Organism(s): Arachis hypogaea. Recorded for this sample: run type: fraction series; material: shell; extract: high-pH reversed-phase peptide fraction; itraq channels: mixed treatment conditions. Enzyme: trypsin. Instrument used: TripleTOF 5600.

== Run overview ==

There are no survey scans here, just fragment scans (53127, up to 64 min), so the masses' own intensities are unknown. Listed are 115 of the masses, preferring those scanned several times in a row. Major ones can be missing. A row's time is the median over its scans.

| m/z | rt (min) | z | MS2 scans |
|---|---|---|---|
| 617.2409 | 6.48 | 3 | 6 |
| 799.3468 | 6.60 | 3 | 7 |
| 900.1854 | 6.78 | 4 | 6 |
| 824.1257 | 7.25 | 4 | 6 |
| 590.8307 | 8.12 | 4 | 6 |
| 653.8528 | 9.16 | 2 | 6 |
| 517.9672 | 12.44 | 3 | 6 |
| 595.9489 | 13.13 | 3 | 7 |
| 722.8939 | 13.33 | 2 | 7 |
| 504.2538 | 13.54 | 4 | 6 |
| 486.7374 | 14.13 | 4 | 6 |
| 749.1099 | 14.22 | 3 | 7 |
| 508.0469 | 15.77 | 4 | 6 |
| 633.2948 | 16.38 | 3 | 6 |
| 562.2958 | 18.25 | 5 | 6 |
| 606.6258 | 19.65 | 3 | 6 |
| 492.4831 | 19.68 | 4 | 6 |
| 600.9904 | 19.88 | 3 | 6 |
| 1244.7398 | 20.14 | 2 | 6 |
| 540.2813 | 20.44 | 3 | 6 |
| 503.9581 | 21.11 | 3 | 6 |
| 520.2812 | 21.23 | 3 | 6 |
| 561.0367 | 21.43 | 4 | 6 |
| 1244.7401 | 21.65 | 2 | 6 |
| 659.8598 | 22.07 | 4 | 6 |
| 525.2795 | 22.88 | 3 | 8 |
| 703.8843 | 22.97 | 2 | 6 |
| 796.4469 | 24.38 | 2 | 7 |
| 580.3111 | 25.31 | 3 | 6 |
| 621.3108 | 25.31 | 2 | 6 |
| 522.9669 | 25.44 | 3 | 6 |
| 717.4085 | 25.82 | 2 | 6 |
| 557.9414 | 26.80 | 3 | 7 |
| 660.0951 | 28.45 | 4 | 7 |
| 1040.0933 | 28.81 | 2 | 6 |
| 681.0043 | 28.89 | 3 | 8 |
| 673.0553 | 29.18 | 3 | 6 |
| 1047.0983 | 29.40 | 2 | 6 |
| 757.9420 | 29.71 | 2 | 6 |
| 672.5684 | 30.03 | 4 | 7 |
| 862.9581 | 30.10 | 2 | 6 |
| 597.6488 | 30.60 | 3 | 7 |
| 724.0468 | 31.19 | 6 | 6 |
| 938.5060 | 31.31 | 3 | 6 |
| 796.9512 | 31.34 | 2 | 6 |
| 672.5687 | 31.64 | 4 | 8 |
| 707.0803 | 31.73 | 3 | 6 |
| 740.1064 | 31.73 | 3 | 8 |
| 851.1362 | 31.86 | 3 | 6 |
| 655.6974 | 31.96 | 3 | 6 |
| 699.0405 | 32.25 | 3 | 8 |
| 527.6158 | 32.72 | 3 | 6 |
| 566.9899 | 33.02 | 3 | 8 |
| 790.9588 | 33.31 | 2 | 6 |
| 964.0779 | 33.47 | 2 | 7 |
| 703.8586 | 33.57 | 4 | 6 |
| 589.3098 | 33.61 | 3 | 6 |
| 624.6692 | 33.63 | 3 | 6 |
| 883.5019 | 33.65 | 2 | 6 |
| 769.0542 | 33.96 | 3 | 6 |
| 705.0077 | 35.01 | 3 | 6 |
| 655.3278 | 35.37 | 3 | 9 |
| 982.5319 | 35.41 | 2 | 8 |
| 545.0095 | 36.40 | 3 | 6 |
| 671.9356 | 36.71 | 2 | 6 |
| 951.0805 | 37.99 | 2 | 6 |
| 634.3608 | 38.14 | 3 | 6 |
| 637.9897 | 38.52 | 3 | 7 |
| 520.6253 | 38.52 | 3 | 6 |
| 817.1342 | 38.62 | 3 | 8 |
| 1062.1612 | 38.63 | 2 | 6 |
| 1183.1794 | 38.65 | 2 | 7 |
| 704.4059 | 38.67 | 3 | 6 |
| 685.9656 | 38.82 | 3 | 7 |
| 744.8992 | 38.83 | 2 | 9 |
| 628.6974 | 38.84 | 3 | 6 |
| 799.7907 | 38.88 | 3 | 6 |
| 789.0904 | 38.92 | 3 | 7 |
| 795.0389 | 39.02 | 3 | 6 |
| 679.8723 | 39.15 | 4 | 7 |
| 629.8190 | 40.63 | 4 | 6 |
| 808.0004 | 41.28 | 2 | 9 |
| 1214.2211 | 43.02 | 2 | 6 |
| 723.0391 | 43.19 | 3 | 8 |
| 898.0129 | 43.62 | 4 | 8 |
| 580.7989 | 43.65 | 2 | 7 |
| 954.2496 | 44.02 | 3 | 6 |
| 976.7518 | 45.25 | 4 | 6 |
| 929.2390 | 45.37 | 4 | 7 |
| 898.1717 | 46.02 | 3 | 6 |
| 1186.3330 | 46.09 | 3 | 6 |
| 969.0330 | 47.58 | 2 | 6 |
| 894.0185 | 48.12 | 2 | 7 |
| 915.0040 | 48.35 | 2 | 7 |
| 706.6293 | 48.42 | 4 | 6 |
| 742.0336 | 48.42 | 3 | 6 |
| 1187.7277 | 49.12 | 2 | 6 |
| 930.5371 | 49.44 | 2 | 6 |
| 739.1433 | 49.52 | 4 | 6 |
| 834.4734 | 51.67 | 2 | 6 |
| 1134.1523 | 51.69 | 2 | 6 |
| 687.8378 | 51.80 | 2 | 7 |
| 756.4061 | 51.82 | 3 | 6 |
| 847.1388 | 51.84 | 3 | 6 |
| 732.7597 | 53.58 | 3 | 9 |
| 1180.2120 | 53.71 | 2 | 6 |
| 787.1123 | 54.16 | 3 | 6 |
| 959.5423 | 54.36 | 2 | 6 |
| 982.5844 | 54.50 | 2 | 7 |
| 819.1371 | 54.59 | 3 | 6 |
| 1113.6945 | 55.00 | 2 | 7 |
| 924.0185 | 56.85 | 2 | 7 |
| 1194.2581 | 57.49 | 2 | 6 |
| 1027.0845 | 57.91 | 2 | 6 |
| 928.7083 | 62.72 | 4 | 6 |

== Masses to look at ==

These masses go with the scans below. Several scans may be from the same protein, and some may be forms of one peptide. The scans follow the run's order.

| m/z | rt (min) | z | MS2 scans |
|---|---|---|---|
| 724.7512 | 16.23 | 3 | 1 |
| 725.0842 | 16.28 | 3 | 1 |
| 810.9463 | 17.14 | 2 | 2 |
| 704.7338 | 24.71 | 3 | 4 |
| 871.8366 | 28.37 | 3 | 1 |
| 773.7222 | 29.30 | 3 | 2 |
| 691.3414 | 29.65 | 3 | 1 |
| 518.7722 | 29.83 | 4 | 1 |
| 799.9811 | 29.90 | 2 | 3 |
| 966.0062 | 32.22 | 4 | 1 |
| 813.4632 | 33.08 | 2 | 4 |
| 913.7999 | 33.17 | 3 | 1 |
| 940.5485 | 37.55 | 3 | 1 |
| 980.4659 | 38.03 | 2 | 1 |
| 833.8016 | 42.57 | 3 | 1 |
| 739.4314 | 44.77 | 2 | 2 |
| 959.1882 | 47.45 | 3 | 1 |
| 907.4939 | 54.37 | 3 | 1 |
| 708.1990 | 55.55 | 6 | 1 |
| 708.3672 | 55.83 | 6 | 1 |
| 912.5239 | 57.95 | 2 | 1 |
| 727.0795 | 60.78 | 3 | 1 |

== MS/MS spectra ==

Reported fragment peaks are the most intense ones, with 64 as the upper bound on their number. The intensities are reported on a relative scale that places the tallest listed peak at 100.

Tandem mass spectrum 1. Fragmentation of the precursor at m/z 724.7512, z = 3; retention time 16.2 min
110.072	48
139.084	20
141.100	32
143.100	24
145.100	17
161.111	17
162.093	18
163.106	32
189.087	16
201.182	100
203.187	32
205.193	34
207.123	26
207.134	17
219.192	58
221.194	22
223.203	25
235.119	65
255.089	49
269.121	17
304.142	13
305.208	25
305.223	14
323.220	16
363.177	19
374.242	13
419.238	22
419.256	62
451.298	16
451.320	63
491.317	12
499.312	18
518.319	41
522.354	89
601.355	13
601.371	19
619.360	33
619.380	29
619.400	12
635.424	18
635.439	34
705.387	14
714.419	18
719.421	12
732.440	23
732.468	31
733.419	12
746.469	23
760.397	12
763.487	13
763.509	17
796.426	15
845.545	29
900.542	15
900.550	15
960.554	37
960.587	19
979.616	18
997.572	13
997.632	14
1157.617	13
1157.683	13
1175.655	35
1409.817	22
Matched peaks: 451.320 -> y1 +K[iTRAQ8plex], 522.354 -> y2 +A, 635.439 -> y3 +L, 763.487 -> y4 +Q, 900.550 -> y5 +H, 499.312 -> y6^2 +P, 419.256 -> b1 +[iTRAQ8plex]-N, 518.319 -> b2 +V, 619.380 -> b3 +T, 732.468 -> b4 +I, 845.545 -> b5 +L, 960.554 -> b6 +D, 1175.655 -> b8 +QS, 705.387 -> b10^2 +PH, 746.469 -> y4-NH3, 601.355 -> b3-H2O, 363.177 -> int. PHQ, 110.072 -> immonium H
Peptide: [iTRAQ8plex]-NVTILDQSPHQLAK[iTRAQ8plex]
Confidence: high, 99%
Source protein: EF-hand domain-containing protein (Ahy_B02g058325, A0A445AEC3)

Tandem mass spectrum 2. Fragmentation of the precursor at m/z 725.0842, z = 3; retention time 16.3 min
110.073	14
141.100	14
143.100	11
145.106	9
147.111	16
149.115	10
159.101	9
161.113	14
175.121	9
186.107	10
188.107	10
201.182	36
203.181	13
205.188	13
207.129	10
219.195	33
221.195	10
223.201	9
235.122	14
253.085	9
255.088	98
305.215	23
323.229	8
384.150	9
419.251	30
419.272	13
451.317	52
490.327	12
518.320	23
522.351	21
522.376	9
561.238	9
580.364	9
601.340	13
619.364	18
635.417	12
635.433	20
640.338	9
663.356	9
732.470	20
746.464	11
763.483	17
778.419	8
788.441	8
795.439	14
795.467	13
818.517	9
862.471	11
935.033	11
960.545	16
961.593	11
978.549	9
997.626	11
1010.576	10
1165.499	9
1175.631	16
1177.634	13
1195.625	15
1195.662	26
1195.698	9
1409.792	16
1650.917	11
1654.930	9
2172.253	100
Matched peaks: 451.317 -> y1 +K[iTRAQ8plex], 522.351 -> y2 +A, 635.433 -> y3 +L, 763.483 -> y4 +Q, 997.626 -> y6 +PH, 1654.930 -> y12, 419.251 -> b1 +[iTRAQ8plex]-N, 518.320 -> b2 +V, 619.364 -> b3 +T, 960.545 -> b6 +ILD, 1175.631 -> b8 +QS, 1409.792 -> b10 +PH, 1650.917 -> b12 +QL, 746.464 -> y4-NH3, 1195.662 -> y8-NH3, 490.327 -> a2, 2172.253 -> p, 110.073 -> immonium H
Peptide: [iTRAQ8plex]-NVTILDQSPHQLAK[iTRAQ8plex] as its M+1 isotope
Confidence: fairly high, 95%
Source protein: EF-hand domain-containing protein (Ahy_B02g058325, A0A445AEC3)

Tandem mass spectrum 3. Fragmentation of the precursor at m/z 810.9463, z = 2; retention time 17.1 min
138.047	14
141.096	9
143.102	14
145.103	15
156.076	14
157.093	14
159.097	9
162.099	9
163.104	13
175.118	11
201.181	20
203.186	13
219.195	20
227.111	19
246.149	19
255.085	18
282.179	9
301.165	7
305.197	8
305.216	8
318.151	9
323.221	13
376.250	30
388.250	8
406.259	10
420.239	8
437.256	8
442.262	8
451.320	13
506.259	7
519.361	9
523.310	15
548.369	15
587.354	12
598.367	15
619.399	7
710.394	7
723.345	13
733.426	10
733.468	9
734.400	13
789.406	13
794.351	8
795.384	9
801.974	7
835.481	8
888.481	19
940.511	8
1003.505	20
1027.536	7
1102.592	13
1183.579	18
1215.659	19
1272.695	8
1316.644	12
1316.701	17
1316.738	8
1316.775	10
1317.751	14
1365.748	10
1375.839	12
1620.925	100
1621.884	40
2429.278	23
Matched peaks: 175.118 -> y1 +R, 789.406 -> y9, 888.481 -> y10 +V, 1003.505 -> y11 +D, 1102.592 -> y12 +V, 1215.659 -> y13 +L, 406.259 -> b1 +[iTRAQ8plex]-T, 733.426 -> b4 +LVD, 801.974 -> p-H2O^2
Peptide: [iTRAQ8plex]-TLVDVGGGTGTALR
Confidence: fairly high, 90%
Source protein: O-methyltransferase domain-containing protein (Ahy_B01g053539, A0A445ARY4)

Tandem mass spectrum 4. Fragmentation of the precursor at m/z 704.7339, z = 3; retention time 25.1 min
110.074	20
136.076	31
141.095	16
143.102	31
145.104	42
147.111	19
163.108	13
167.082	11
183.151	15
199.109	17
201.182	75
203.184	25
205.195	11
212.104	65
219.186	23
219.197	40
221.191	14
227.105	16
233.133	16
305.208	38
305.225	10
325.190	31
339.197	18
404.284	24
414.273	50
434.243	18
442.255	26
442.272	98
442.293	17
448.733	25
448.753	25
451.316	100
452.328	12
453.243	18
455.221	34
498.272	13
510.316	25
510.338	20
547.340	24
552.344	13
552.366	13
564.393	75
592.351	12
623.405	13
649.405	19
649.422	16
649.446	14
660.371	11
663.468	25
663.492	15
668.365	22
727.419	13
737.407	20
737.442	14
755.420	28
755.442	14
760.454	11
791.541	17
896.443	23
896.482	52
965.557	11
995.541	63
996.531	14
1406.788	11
Matched peaks: 451.316 -> y1 +K[iTRAQ8plex], 552.366 -> y2 +T, 649.422 -> y3 +P, 404.284 -> b1 +[iTRAQ8plex]-V, 592.351 -> b3 +TS, 755.420 -> b4 +Y, 965.557 -> b6 +PL, 760.454 -> y4-NH3, 737.407 -> b4-H2O, 136.076 -> immonium Y
Peptide: [iTRAQ8plex]-VTSYPLQELQPTK[iTRAQ8plex]
Confidence: high, 99%
Source protein: ERBB-3 BINDING PROTEIN 1 (Ahy_B04g071034, A0A444ZJQ9)

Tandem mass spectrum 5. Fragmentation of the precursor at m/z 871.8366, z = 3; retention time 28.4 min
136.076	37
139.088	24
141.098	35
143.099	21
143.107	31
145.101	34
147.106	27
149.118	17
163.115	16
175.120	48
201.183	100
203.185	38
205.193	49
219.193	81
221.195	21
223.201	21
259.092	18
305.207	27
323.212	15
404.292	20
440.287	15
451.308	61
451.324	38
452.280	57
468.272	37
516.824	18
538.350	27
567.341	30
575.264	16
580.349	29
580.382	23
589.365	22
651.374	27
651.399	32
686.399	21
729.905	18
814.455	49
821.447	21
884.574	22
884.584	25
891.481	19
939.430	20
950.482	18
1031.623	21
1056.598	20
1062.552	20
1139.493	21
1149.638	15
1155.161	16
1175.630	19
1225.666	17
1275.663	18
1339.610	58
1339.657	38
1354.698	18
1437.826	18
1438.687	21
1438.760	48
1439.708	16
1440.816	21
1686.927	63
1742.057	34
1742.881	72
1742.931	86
Matched peaks: 451.324 -> y1 +K[iTRAQ8plex], 580.349 -> y2 +E, 651.399 -> y3 +A, 814.455 -> y4 +Y, 1056.598 -> y6 +EL, 452.280 -> b1 +[iTRAQ8plex]-F, 884.584 -> b2 +K[iTRAQ8plex], 686.399 -> b6^2, 729.905 -> b7^2 +S, 1686.927 -> b9 +VE, 1225.666 -> y8-NH3, 1440.816 -> b7-H2O, 136.076 -> immonium Y
Peptide: [iTRAQ8plex]-FK[iTRAQ8plex]FPENSVELYAEK[iTRAQ8plex]
Confidence: high, 99%
Source protein: a variant or close relative of 40S ribosomal protein S3 (Ahy_A01g001693, A0A0A6ZDX8)

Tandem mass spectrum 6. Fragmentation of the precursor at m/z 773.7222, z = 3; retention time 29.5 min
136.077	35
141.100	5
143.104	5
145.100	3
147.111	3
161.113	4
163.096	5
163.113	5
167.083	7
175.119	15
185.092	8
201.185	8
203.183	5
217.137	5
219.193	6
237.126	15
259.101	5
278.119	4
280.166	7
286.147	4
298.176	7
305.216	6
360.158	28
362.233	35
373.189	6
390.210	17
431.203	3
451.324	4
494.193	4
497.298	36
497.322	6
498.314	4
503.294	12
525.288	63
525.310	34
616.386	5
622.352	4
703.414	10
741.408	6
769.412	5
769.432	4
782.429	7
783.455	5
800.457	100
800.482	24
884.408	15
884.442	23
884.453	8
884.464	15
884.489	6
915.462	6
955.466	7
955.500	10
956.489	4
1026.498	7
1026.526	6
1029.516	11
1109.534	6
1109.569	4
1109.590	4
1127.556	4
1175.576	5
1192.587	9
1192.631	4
Matched peaks: 175.119 -> y1 +R, 390.210 -> y3 +SQ, 503.294 -> y4 +I, 616.386 -> y5 +I, 703.414 -> y6 +S, 800.457 -> y7 +P, 1029.516 -> y9 +ND, 1192.587 -> y10 +Y, 362.233 -> b1 +[iTRAQ8plex]-G, 525.288 -> b2 +Y, 622.352 -> b3 +P, 769.412 -> b4 +F, 884.442 -> b5 +D, 955.466 -> b6 +A, 1026.526 -> b7 +A, 1127.556 -> b8 +T, 286.147 -> y2-NH3, 373.189 -> y3-NH3, 1175.576 -> y10-NH3, 1109.569 -> b8-H2O, 497.298 -> a2, 167.083 -> int. PS-H2O, 185.092 -> int. PS, 280.166 -> int. PSI-H2O, 298.176 -> int. PSI, 136.077 -> immonium Y
Peptide: [iTRAQ8plex]-GYPFDAATYNDPSIISQR
Confidence: high, 99%
Source protein: TIP41-like protein (Ahy_B09g099986, A0A444XWF1)

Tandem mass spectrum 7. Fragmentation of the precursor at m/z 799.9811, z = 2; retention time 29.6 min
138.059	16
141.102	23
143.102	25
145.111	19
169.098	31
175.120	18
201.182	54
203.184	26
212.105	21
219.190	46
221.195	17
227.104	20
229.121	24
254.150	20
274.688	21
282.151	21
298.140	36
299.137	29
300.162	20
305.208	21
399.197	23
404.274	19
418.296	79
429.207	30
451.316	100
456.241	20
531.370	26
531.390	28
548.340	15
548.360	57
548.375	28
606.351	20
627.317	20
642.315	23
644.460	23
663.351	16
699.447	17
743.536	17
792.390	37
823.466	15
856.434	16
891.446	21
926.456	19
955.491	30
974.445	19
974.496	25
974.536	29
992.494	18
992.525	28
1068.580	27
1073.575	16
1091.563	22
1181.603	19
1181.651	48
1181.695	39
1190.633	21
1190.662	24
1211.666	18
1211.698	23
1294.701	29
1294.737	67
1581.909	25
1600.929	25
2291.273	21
Matched peaks: 175.120 -> y1 +R, 856.434 -> y8, 955.491 -> y9 +V, 1068.580 -> y10 +L, 1181.651 -> y11 +L, 418.296 -> b1 +[iTRAQ8plex]-L, 531.390 -> b2 +L, 644.460 -> b3 +L, 743.536 -> b4 +V
Peptide: [iTRAQ8plex]-LLLVTLGEHGSR
Confidence: fairly high, 90%
Source protein: fructokinase (Ahy_B08g094306, A0A444Y8R8)

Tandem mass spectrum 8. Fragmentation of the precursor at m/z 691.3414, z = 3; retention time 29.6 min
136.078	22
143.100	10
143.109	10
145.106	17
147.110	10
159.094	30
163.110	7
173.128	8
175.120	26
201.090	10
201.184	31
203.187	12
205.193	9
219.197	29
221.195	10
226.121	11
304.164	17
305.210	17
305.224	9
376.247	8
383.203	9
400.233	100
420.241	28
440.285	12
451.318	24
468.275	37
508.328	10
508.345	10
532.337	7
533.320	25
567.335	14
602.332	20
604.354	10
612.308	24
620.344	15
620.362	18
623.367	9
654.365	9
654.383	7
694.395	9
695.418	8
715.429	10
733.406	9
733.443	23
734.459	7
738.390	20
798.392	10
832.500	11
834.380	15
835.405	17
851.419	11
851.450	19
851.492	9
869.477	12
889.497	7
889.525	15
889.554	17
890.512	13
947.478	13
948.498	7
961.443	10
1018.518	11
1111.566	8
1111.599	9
Matched peaks: 175.120 -> y1 +R, 400.233 -> y3 +PQ, 612.308 -> y5 +PD, 798.392 -> y6 +W, 961.443 -> y7 +Y, 468.275 -> b1 +[iTRAQ8plex]-Y, 567.335 -> b2 +V, 654.383 -> b3 +S, 869.477 -> b6 +AGS, 1111.599 -> b8 +IE, 383.203 -> y3-NH3, 851.450 -> b6-H2O, 440.285 -> a1, 136.078 -> immonium Y, 159.094 -> immonium W
Peptide: [iTRAQ8plex]-YVSAGSIEYWPDPQR
Confidence: high, 99%
Source protein: EF-hand domain-containing protein (Ahy_B02g058325, A0A445AEC3)

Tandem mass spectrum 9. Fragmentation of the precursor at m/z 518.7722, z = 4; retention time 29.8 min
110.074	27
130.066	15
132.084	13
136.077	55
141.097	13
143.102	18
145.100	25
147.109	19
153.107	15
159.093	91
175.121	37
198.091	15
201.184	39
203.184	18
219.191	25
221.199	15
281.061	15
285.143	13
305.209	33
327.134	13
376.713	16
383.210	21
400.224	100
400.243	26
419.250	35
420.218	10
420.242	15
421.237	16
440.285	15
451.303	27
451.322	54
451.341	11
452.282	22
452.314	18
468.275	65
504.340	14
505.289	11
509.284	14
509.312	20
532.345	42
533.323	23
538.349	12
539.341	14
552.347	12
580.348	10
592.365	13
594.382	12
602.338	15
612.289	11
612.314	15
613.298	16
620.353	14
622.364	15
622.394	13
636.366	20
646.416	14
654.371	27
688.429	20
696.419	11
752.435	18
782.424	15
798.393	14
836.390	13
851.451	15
The same neutral mass as scan 8, at another charge and at about the same time. Shared peaks include scan 8's b1, b3, y1, y3, y5 and y6.
Matched peaks: 175.121 -> y1 +R, 400.224 -> y3 +PQ, 612.314 -> y5 +PD, 798.393 -> y6 +W, 468.275 -> b1 +[iTRAQ8plex]-Y, 654.371 -> b3 +VS, 782.424 -> b5 +AG, 383.210 -> y3-NH3, 636.366 -> b3-H2O, 851.451 -> b6-H2O, 440.285 -> a1, 539.341 -> a2, 136.077 -> immonium Y, 159.093 -> immonium W, 305.209 -> tag ion
Peptide: [iTRAQ8plex]-YVSAGSIEYWPDPQR
Confidence: high, 99%
Source protein: EF-hand domain-containing protein (Ahy_B02g058325, A0A445AEC3)

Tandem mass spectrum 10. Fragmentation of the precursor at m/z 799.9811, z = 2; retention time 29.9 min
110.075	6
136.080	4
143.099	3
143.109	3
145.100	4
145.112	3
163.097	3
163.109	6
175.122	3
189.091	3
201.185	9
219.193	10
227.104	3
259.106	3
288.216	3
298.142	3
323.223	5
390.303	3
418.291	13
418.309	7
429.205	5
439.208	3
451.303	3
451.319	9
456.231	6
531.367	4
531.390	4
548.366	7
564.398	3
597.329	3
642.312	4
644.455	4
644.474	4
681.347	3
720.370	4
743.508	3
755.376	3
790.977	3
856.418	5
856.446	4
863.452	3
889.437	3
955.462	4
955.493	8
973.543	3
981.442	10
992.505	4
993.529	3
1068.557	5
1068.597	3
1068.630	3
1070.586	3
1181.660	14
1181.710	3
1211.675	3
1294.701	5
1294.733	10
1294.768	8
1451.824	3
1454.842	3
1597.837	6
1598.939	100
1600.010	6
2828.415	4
The same precursor as scan 7 and at about the same time. Shared peaks include that scan's b1, b2, b3, y8, y9, y10 and y11.
Matched peaks: 456.231 -> y4, 755.376 -> y7 +LGE, 856.418 -> y8 +T, 955.493 -> y9 +V, 1068.597 -> y10 +L, 1181.660 -> y11 +L, 418.291 -> b1 +[iTRAQ8plex]-L, 531.390 -> b2 +L, 644.474 -> b3 +L, 439.208 -> y4-NH3, 390.303 -> a1, 790.977 -> p-H2O^2, 1598.939 -> p
Peptide: [iTRAQ8plex]-LLLVTLGEHGSR
Confidence: high, 99%
Source protein: fructokinase (Ahy_B08g094306, A0A444Y8R8)

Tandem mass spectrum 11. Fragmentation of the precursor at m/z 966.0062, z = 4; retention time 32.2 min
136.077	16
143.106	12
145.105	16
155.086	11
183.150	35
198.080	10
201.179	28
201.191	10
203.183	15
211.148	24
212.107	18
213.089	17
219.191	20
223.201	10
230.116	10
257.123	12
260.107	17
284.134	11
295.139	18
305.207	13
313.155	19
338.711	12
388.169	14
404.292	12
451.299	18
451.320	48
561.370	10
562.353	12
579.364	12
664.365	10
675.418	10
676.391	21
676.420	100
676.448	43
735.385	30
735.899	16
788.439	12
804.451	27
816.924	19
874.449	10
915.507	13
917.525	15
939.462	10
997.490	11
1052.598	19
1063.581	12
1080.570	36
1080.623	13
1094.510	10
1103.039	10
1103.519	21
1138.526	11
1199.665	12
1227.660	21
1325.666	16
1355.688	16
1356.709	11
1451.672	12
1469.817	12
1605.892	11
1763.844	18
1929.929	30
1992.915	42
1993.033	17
Matched peaks: 451.320 -> y1 +K[iTRAQ8plex], 579.364 -> y2 +Q, 676.420 -> y3 +P, 338.711 -> y3^2, 1063.581 -> y6 +MQQ, 804.451 -> b4, 917.525 -> b5 +L, 1227.660 -> b7 +YF, 735.385 -> b9^2 +QN, 816.924 -> b10^2 +Y, 1763.844 -> b11 +M, 939.462 -> b12^2 +N, 1992.915 -> b13 +D, 1138.526 -> b16^2 +PDA, 562.353 -> y2-NH3, 915.507 -> y5-NH3, 735.899 -> y11-H2O^2, 1094.510 -> b15-NH3^2, 1199.665 -> a7, 136.077 -> immonium Y
Peptide: [iTRAQ8plex]-VREDLYFQNYMNDPDAPGGTPIMQQPQK[iTRAQ8plex]
Confidence: fairly high, 90%
Source protein: C2H2-type domain-containing protein (Ahy_B08g090203, A0A444XZR6)

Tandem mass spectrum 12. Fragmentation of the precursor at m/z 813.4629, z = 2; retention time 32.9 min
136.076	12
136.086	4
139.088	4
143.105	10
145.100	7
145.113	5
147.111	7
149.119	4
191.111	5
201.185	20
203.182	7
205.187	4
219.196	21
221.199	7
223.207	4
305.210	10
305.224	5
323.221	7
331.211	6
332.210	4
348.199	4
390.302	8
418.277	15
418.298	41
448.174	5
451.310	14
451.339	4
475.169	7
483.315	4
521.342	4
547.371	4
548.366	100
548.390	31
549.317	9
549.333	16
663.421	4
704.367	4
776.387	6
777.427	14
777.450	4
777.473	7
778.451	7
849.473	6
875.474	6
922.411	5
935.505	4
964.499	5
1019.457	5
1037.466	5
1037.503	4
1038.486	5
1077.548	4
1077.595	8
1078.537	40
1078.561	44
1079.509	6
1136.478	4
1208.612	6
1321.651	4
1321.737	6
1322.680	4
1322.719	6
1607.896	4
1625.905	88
Matched peaks: 451.310 -> y1 +K[iTRAQ8plex], 548.366 -> y2 +P, 849.473 -> y4 +WD, 964.499 -> y5 +D, 1077.595 -> y6 +L, 1208.612 -> y7 +M, 418.298 -> b1 +[iTRAQ8plex]-I, 549.333 -> b2 +M, 777.450 -> b4 +LD, 1078.561 -> b6 +WD, 390.302 -> a1, 521.342 -> a2, 1625.905 -> p, 305.210 -> tag ion
Peptide: [iTRAQ8plex]-IMLDWDPK[iTRAQ8plex]
Confidence: high, 99%
Source protein: 40S ribosomal protein S3 (Ahy_A01g001693, A0A0A6ZDX8)

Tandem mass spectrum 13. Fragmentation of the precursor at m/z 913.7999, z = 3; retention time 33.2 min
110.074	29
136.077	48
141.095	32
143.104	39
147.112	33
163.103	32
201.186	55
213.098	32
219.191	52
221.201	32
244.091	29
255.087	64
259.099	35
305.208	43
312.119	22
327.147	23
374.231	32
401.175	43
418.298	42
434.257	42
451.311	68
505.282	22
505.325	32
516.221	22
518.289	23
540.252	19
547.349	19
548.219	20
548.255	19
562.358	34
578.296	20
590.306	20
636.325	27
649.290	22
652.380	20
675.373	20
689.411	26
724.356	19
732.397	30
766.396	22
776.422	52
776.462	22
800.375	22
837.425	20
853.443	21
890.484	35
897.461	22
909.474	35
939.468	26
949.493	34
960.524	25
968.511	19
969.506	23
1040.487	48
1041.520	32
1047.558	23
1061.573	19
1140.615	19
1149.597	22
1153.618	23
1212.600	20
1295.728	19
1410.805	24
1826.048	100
Matched peaks: 724.356 -> y6, 939.468 -> y8 +SQ, 1040.487 -> y9 +T, 505.325 -> b2 +[iTRAQ8plex]-SL, 562.358 -> b3 +G, 890.484 -> b6 +VDN, 136.077 -> immonium Y, 305.208 -> tag ion
Peptide: [iTRAQ8plex]-SLGVDNYSPNSFITSQGYELSR as its M+1 isotope
Confidence: low, 40%
Other contenders: [iTRAQ8plex]-SLGVDNYSPN[Deamidated]SFITSQGYELSR [very low, 35%]; another sequence or form [very low, 25%]
Deamidation and a 13C precursor both add about 1 Da.
Source protein: 1,3-beta-glucan synthase (Ahy_A03g014009, A0A445DWY8), if the peptide is right

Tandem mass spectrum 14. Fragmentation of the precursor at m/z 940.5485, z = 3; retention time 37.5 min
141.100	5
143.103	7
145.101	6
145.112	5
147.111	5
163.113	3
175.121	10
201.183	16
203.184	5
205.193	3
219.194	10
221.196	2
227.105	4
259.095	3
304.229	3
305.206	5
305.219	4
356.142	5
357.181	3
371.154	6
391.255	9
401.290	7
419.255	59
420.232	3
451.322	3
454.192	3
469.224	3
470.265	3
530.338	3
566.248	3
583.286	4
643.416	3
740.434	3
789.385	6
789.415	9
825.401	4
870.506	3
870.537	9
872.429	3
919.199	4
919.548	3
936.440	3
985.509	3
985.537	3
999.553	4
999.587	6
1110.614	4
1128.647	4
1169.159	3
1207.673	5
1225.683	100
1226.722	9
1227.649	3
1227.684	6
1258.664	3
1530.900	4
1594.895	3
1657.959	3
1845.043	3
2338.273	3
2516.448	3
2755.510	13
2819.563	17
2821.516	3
Matched peaks: 175.121 -> y1 +R, 401.290 -> y3 +LI, 530.338 -> y4 +E, 643.416 -> y5 +L, 870.537 -> y7 +LN, 999.587 -> y8 +E, 1128.647 -> y9 +E, 1225.683 -> y10 +P, 1657.959 -> y11 +K[iTRAQ8plex], 419.255 -> b1 +[iTRAQ8plex]-N, 789.415 -> b5, 936.440 -> b6 +M[Oxidation], 1594.895 -> b9 +LLK[iTRAQ8plex], 740.434 -> y6-NH3, 1110.614 -> y9-H2O, 1207.673 -> y10-H2O, 391.255 -> a1, 919.199 -> p-CH4SO^3, 227.105 -> int. PE, 259.095 -> int. EE, 357.181 -> int. ELN, 470.265 -> int. ELNL
Peptide: [iTRAQ8plex]-NPSADM[Oxidation]LLK[iTRAQ8plex]PEELNLELIR
Confidence: high, 99%
Source protein: fructokinase (Ahy_B08g094306, A0A444Y8R8)

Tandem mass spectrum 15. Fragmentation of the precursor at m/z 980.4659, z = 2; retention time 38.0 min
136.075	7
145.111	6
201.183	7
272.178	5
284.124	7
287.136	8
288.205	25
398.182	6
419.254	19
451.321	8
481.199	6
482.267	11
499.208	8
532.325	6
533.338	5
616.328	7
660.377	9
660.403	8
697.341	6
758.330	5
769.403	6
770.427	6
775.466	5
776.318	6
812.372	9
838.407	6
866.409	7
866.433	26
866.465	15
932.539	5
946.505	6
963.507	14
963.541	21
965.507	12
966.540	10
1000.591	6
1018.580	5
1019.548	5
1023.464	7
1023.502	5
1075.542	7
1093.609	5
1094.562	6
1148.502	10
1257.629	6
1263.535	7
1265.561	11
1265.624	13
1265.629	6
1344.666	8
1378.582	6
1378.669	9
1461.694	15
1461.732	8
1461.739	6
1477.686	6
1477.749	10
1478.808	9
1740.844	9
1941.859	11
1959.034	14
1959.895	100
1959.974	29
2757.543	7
Matched peaks: 1148.502 -> y8, 1263.535 -> y9 +D, 1378.582 -> y10 +D, 419.254 -> b1 +[iTRAQ8plex]-N, 697.341 -> b3 +YD, 812.372 -> b4 +D, 136.075 -> immonium Y
Peptide: [iTRAQ8plex]-NYDDFNEYFWSR
Confidence: fairly high, 90%
Source protein: 1,3-beta-glucan synthase (Ahy_A03g014009, A0A445DWY8)

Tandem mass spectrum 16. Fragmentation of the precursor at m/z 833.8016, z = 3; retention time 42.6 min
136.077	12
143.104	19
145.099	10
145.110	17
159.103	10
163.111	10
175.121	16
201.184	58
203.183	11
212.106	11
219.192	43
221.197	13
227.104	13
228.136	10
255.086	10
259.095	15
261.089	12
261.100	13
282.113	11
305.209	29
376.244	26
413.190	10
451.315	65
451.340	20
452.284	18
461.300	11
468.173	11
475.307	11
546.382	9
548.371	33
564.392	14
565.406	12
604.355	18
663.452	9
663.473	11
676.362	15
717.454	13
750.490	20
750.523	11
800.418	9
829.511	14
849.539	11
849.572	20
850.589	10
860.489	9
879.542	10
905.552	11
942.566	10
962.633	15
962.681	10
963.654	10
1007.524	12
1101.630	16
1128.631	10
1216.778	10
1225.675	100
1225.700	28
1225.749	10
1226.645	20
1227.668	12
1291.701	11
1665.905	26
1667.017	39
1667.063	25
Compared with scan 14, this peptide measures about 320.24 Da lighter. The peaks in common include scan 14's y1, y9 and y10.
Matched peaks: 175.121 -> y1 +R, 1128.631 -> y9, 1225.675 -> y10 +P, 942.566 -> y13^2 +LLK[iTRAQ8plex], 212.106 -> b2 +NP, 282.113 -> b3-NH3, 468.173 -> b5-NH3
Peptide: NPSADMLLK[iTRAQ8plex]PEELNLELIR
Confidence: medium, 70%
Other contenders: another sequence or form [very low, 30%]
Source protein: fructokinase (Ahy_B08g094306, A0A444Y8R8), if the peptide is right

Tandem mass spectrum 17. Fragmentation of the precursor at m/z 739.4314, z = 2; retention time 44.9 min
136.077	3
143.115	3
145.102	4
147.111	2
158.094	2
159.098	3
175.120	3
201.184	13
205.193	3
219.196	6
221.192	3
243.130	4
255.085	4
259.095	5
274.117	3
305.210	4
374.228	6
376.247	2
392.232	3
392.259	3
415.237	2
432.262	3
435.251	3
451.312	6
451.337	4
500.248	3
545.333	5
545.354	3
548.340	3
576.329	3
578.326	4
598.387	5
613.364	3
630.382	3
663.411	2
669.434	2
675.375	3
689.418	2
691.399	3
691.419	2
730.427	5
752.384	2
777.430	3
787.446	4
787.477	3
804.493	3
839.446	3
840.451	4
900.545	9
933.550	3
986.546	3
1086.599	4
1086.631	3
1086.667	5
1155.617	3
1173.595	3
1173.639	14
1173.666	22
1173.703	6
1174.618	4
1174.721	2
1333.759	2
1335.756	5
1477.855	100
Matched peaks: 175.120 -> y1 +R, 432.262 -> y4 +GLS, 545.333 -> y5 +L, 787.477 -> y7 +LE, 900.545 -> y8 +L, 1086.631 -> y9 +W, 578.326 -> b2 +[iTRAQ8plex]-SW, 691.399 -> b3 +L, 804.493 -> b4 +L, 933.550 -> b5 +E, 158.094 -> y1-NH3, 415.237 -> y4-NH3, 663.411 -> a3, 730.427 -> p-H2O^2
Peptide: [iTRAQ8plex]-SWLLELGLSR
Confidence: fairly high, 90%
Source protein: SAM domain-containing protein (Ahy_Scaffold8g108534, A0A444WNF1)

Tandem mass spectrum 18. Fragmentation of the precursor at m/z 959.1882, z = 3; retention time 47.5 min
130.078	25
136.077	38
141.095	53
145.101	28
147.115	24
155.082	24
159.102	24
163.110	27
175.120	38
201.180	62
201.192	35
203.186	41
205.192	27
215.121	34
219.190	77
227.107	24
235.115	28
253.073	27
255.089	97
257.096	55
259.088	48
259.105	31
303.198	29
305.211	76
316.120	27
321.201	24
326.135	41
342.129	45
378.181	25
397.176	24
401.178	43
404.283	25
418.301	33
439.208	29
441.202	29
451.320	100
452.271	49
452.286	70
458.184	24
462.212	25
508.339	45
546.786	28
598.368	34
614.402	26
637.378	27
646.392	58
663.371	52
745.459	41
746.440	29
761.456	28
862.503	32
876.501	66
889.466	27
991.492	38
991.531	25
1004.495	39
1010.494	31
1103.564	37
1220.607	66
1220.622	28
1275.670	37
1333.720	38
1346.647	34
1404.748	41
Matched peaks: 451.320 -> y1 +K[iTRAQ8plex], 508.339 -> y2 +G, 637.378 -> y3 +E, 418.301 -> b1 +[iTRAQ8plex]-L, 646.392 -> b3 +NN, 745.459 -> b4 +V, 876.501 -> b5 +M, 991.531 -> b6 +D, 1220.622 -> b8 +TQ, 1333.720 -> b9 +I, 1404.748 -> b10 +A, 991.492 -> y6-H2O, 136.077 -> immonium Y
Peptide: [iTRAQ8plex]-LNNVMDTQIAYALIDEQEGK[iTRAQ8plex] as its M+2 isotope
Confidence: low, 60%
Other contenders: [iTRAQ8plex]-LNNVMDTQIAYALIDEQ[Deamidated]EGK[iTRAQ8plex] as its M+1 isotope [low, 40%]
Deamidation and a 13C precursor both add about 1 Da.
Source protein: 3'-5' exonuclease domain-containing protein (Ahy_B06g085864, A0A444YW04)

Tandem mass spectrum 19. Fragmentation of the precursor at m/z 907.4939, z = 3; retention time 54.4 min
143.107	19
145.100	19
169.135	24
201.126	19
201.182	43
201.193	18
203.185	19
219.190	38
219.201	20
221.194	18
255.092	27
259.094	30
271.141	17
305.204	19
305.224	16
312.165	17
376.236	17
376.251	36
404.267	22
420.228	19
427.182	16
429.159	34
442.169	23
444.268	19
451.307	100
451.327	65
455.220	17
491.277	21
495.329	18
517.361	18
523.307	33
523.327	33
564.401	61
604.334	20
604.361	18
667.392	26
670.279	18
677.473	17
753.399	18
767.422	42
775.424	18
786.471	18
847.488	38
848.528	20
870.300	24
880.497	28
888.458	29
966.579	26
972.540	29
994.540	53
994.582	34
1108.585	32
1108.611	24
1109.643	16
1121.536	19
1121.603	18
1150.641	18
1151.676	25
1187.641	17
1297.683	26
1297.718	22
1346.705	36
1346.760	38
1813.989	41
Matched peaks: 451.327 -> y1 +K[iTRAQ8plex], 786.471 -> y4 +SFT, 972.540 -> y6 +AD, 491.277 -> b2 +[iTRAQ8plex]-DA, 604.361 -> b3 +L, 767.422 -> b4 +Y, 880.497 -> b5 +L, 1108.611 -> b7 +ID, 1297.683 -> y9-NH3
Peptide: [iTRAQ8plex]-DALYLIDIGQNDIADSFTK[iTRAQ8plex]
Confidence: fairly high, 90%
Source protein: GDSL esterase/lipase (Ahy_A06g027294, A0A445CN60)

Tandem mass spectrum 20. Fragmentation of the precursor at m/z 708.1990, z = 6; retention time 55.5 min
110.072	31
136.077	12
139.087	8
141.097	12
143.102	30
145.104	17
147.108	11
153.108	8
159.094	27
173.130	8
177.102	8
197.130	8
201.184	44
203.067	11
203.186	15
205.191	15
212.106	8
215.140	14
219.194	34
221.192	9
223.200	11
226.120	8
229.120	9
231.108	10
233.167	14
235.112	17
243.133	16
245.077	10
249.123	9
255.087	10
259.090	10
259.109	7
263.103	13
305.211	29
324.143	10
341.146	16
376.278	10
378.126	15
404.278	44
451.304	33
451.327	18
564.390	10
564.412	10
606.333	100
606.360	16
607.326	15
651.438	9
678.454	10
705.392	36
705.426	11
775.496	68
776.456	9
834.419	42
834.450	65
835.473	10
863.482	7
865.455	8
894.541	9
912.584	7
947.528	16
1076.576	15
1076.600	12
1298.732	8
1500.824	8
Matched peaks: 564.412 -> y2 +LK[iTRAQ8plex], 678.454 -> y3 +N, 775.496 -> y4 +P, 606.360 -> y7^2 +LWH, 1298.732 -> y8 +S, 1500.824 -> y10 +AM, 404.278 -> b1 +[iTRAQ8plex]-V, 606.333 -> b3 +SD, 834.450 -> b5 +VE, 947.528 -> b6 +L, 1076.576 -> b7 +E, 110.072 -> immonium H, 159.094 -> immonium W, 305.211 -> tag ion
Peptide: [iTRAQ8plex]-VSDVELEFLTESDK[iTRAQ8plex]IDDEAAMSLWHPNLK[iTRAQ8plex]
Confidence: fairly high, 90%
Source protein: fructokinase (Ahy_B08g094306, A0A444Y8R8)

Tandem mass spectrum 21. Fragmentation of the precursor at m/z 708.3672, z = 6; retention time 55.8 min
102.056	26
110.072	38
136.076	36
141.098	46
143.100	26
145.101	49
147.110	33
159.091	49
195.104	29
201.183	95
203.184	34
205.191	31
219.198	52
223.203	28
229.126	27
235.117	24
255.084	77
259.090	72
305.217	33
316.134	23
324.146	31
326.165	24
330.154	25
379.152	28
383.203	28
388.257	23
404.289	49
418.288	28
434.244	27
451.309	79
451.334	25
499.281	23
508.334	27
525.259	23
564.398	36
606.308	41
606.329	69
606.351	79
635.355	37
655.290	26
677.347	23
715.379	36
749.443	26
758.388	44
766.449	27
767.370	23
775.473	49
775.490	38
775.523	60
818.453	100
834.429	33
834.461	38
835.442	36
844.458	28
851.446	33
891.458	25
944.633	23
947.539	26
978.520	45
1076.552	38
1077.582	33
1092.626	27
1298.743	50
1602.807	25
Matched peaks: 451.309 -> y1 +K[iTRAQ8plex], 564.398 -> y2 +L, 775.490 -> y4 +PN, 388.257 -> y4^2, 606.351 -> y7^2 +LWH, 1298.743 -> y8 +S, 404.289 -> b1 +[iTRAQ8plex]-V, 606.329 -> b3 +SD, 834.461 -> b5 +VE, 947.539 -> b6 +L, 1076.552 -> b7 +E, 110.072 -> immonium H, 159.091 -> immonium W
Peptide: [iTRAQ8plex]-VSDVELEFLTESDK[iTRAQ8plex]IDDEAAMSLWHPNLK[iTRAQ8plex] as its M+1 isotope
Confidence: very low, 30%
Other contenders: another sequence or form [medium, 70%]
Source protein: fructokinase (Ahy_B08g094306, A0A444Y8R8), if the peptide is right

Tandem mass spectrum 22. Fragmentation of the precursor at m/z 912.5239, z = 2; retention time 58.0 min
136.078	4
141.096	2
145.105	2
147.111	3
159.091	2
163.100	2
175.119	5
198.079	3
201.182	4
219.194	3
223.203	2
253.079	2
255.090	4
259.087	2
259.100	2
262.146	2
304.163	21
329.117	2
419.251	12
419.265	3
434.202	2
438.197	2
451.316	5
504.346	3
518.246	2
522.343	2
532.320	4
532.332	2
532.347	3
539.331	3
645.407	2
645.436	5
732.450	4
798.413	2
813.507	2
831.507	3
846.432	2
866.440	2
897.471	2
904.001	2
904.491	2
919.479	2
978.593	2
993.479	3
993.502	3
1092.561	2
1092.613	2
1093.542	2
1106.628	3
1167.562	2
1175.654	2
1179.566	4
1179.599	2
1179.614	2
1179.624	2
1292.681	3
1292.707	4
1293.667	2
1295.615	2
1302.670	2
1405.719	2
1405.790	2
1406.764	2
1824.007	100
Matched peaks: 175.119 -> y1 +R, 304.163 -> y2 +E, 846.432 -> y7, 993.502 -> y8 +F, 1092.561 -> y9 +V, 1179.599 -> y10 +S, 1292.681 -> y11 +L, 1405.790 -> y12 +L, 419.251 -> b1 +[iTRAQ8plex]-N, 532.347 -> b2 +L, 645.436 -> b3 +L, 732.450 -> b4 +S, 978.593 -> b6 +VF, 813.507 -> b5-H2O, 1175.654 -> b8-H2O, 504.346 -> a2, 904.001 -> p-NH3^2, 1824.007 -> p
Peptide: [iTRAQ8plex]-NLLSVFQSIVDER
Confidence: high, 99%
Source protein: Ent-kaurenoic acid oxidase (Ahy_Scaffold6g107940, A0A444WP04)

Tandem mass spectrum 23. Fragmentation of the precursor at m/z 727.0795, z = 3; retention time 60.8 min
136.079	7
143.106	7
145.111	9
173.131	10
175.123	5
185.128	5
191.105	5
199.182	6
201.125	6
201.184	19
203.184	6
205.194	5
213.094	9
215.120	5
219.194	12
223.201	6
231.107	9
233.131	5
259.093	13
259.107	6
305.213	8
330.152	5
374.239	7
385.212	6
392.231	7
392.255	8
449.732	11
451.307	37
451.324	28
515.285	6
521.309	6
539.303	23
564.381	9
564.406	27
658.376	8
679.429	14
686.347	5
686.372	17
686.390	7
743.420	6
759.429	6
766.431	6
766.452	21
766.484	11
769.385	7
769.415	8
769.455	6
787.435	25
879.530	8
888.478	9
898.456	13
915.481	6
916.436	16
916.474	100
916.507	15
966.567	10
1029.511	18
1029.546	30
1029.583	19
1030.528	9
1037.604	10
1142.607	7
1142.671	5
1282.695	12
Matched peaks: 451.324 -> y1 +K[iTRAQ8plex], 564.406 -> y2 +I, 679.429 -> y3 +D, 766.452 -> y4 +S, 879.530 -> y5 +I, 966.567 -> y6 +S, 1037.604 -> y7 +A, 539.303 -> b2 +[iTRAQ8plex]-SF, 686.390 -> b3 +F, 787.435 -> b4 +T, 916.474 -> b5 +E, 1029.546 -> b6 +I, 521.309 -> b2-H2O, 769.415 -> b4-H2O, 898.456 -> b5-H2O, 1282.695 -> b9-H2O, 658.376 -> a3, 759.429 -> a4, 888.478 -> a5, 185.128 -> int. IA, 305.213 -> tag ion
Peptide: [iTRAQ8plex]-SFFTEIIASISDIK[iTRAQ8plex]
Confidence: high, 99%
Source protein: Serine/threonine-protein phosphatase 2A 55 kDa regulatory subunit B (Ahy_B09g095158, A0A444XD35)

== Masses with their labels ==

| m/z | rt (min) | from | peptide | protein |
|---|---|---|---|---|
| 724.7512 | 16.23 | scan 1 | [iTRAQ8plex]-NVTILDQSPHQLAK[iTRAQ8plex] | EF-hand domain-containing protein (A0A445AEC3) |
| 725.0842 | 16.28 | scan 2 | [iTRAQ8plex]-NVTILDQSPHQLAK[iTRAQ8plex] as its M+1 isotope | EF-hand domain-containing protein (A0A445AEC3) |
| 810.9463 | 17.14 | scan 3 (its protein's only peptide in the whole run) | [iTRAQ8plex]-TLVDVGGGTGTALR | O-methyltransferase domain-containing protein (A0A445ARY4) (rests on one peptide) |
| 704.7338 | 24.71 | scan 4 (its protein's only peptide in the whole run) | [iTRAQ8plex]-VTSYPLQELQPTK[iTRAQ8plex] | ERBB-3 BINDING PROTEIN 1 (A0A444ZJQ9) (rests on one peptide) |
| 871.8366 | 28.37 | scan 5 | [iTRAQ8plex]-FK[iTRAQ8plex]FPENSVELYAEK[iTRAQ8plex] | a variant or close relative of 40S ribosomal protein S3 (A0A0A6ZDX8) |
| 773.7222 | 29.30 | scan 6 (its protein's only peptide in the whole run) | [iTRAQ8plex]-GYPFDAATYNDPSIISQR | TIP41-like protein (A0A444XWF1) (rests on one peptide) |
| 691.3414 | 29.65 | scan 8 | [iTRAQ8plex]-YVSAGSIEYWPDPQR | EF-hand domain-containing protein (A0A445AEC3) |
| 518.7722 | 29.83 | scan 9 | [iTRAQ8plex]-YVSAGSIEYWPDPQR | EF-hand domain-containing protein (A0A445AEC3) |
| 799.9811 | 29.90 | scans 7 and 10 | [iTRAQ8plex]-LLLVTLGEHGSR | fructokinase (A0A444Y8R8) |
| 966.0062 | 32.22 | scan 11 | [iTRAQ8plex]-VREDLYFQNYMNDPDAPGGTPIMQQPQK[iTRAQ8plex] | C2H2-type domain-containing protein (A0A444XZR6) |
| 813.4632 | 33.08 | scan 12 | [iTRAQ8plex]-IMLDWDPK[iTRAQ8plex] | 40S ribosomal protein S3 (A0A0A6ZDX8) |
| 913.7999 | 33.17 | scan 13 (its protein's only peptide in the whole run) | [iTRAQ8plex]-SLGVDNYSPNSFITSQGYELSR as its M+1 isotope (only a guess) | 1,3-beta-glucan synthase (A0A445DWY8), if the peptide is right (rests on one peptide) |
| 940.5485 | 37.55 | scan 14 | [iTRAQ8plex]-NPSADM[Oxidation]LLK[iTRAQ8plex]PEELNLELIR | fructokinase (A0A444Y8R8) |
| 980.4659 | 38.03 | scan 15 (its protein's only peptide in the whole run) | [iTRAQ8plex]-NYDDFNEYFWSR | 1,3-beta-glucan synthase (A0A445DWY8) (rests on one peptide) |
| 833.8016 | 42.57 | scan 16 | NPSADMLLK[iTRAQ8plex]PEELNLELIR (uncertain) | fructokinase (A0A444Y8R8), if the peptide is right |
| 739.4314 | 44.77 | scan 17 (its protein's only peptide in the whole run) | [iTRAQ8plex]-SWLLELGLSR | SAM domain-containing protein (A0A444WNF1) (rests on one peptide) |
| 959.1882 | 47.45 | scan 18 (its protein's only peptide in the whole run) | [iTRAQ8plex]-LNNVMDTQIAYALIDEQEGK[iTRAQ8plex] as its M+2 isotope (uncertain) | 3'-5' exonuclease domain-containing protein (A0A444YW04) (rests on one peptide) |
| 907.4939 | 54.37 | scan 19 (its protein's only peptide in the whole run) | [iTRAQ8plex]-DALYLIDIGQNDIADSFTK[iTRAQ8plex] | GDSL esterase/lipase (A0A445CN60) (rests on one peptide) |
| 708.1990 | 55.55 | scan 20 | [iTRAQ8plex]-VSDVELEFLTESDK[iTRAQ8plex]IDDEAAMSLWHPNLK[iTRAQ8plex] | fructokinase (A0A444Y8R8) |
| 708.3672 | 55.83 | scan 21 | [iTRAQ8plex]-VSDVELEFLTESDK[iTRAQ8plex]IDDEAAMSLWHPNLK[iTRAQ8plex] as its M+1 isotope (only a guess) | fructokinase (A0A444Y8R8), if the peptide is right |
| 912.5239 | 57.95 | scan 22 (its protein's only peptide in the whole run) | [iTRAQ8plex]-NLLSVFQSIVDER | Ent-kaurenoic acid oxidase (A0A444WP04) (rests on one peptide) |
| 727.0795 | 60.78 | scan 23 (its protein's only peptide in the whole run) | [iTRAQ8plex]-SFFTEIIASISDIK[iTRAQ8plex] | Serine/threonine-protein phosphatase 2A 55 kDa regulatory subunit B (A0A444XD35) (rests on one peptide) |

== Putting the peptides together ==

- Scans 1, 2, 8 and 9: 2 peptides of EF-hand domain-containing protein (Ahy_B02g058325, A0A445AEC3). These scans cover residues 353-366 and 396-410 of its 586 residues.
- Scans 5 and 12: 2 peptides of 40S ribosomal protein S3 (Ahy_A01g001693, A0A0A6ZDX8) or of its close relatives.
- Scans 7, 10, 14 and 20: 3 peptides of fructokinase (Ahy_B08g094306, A0A444Y8R8). These scans cover residues 119-137 and 205-245 of its 330 residues. Scans 16 and 21 may belong here too.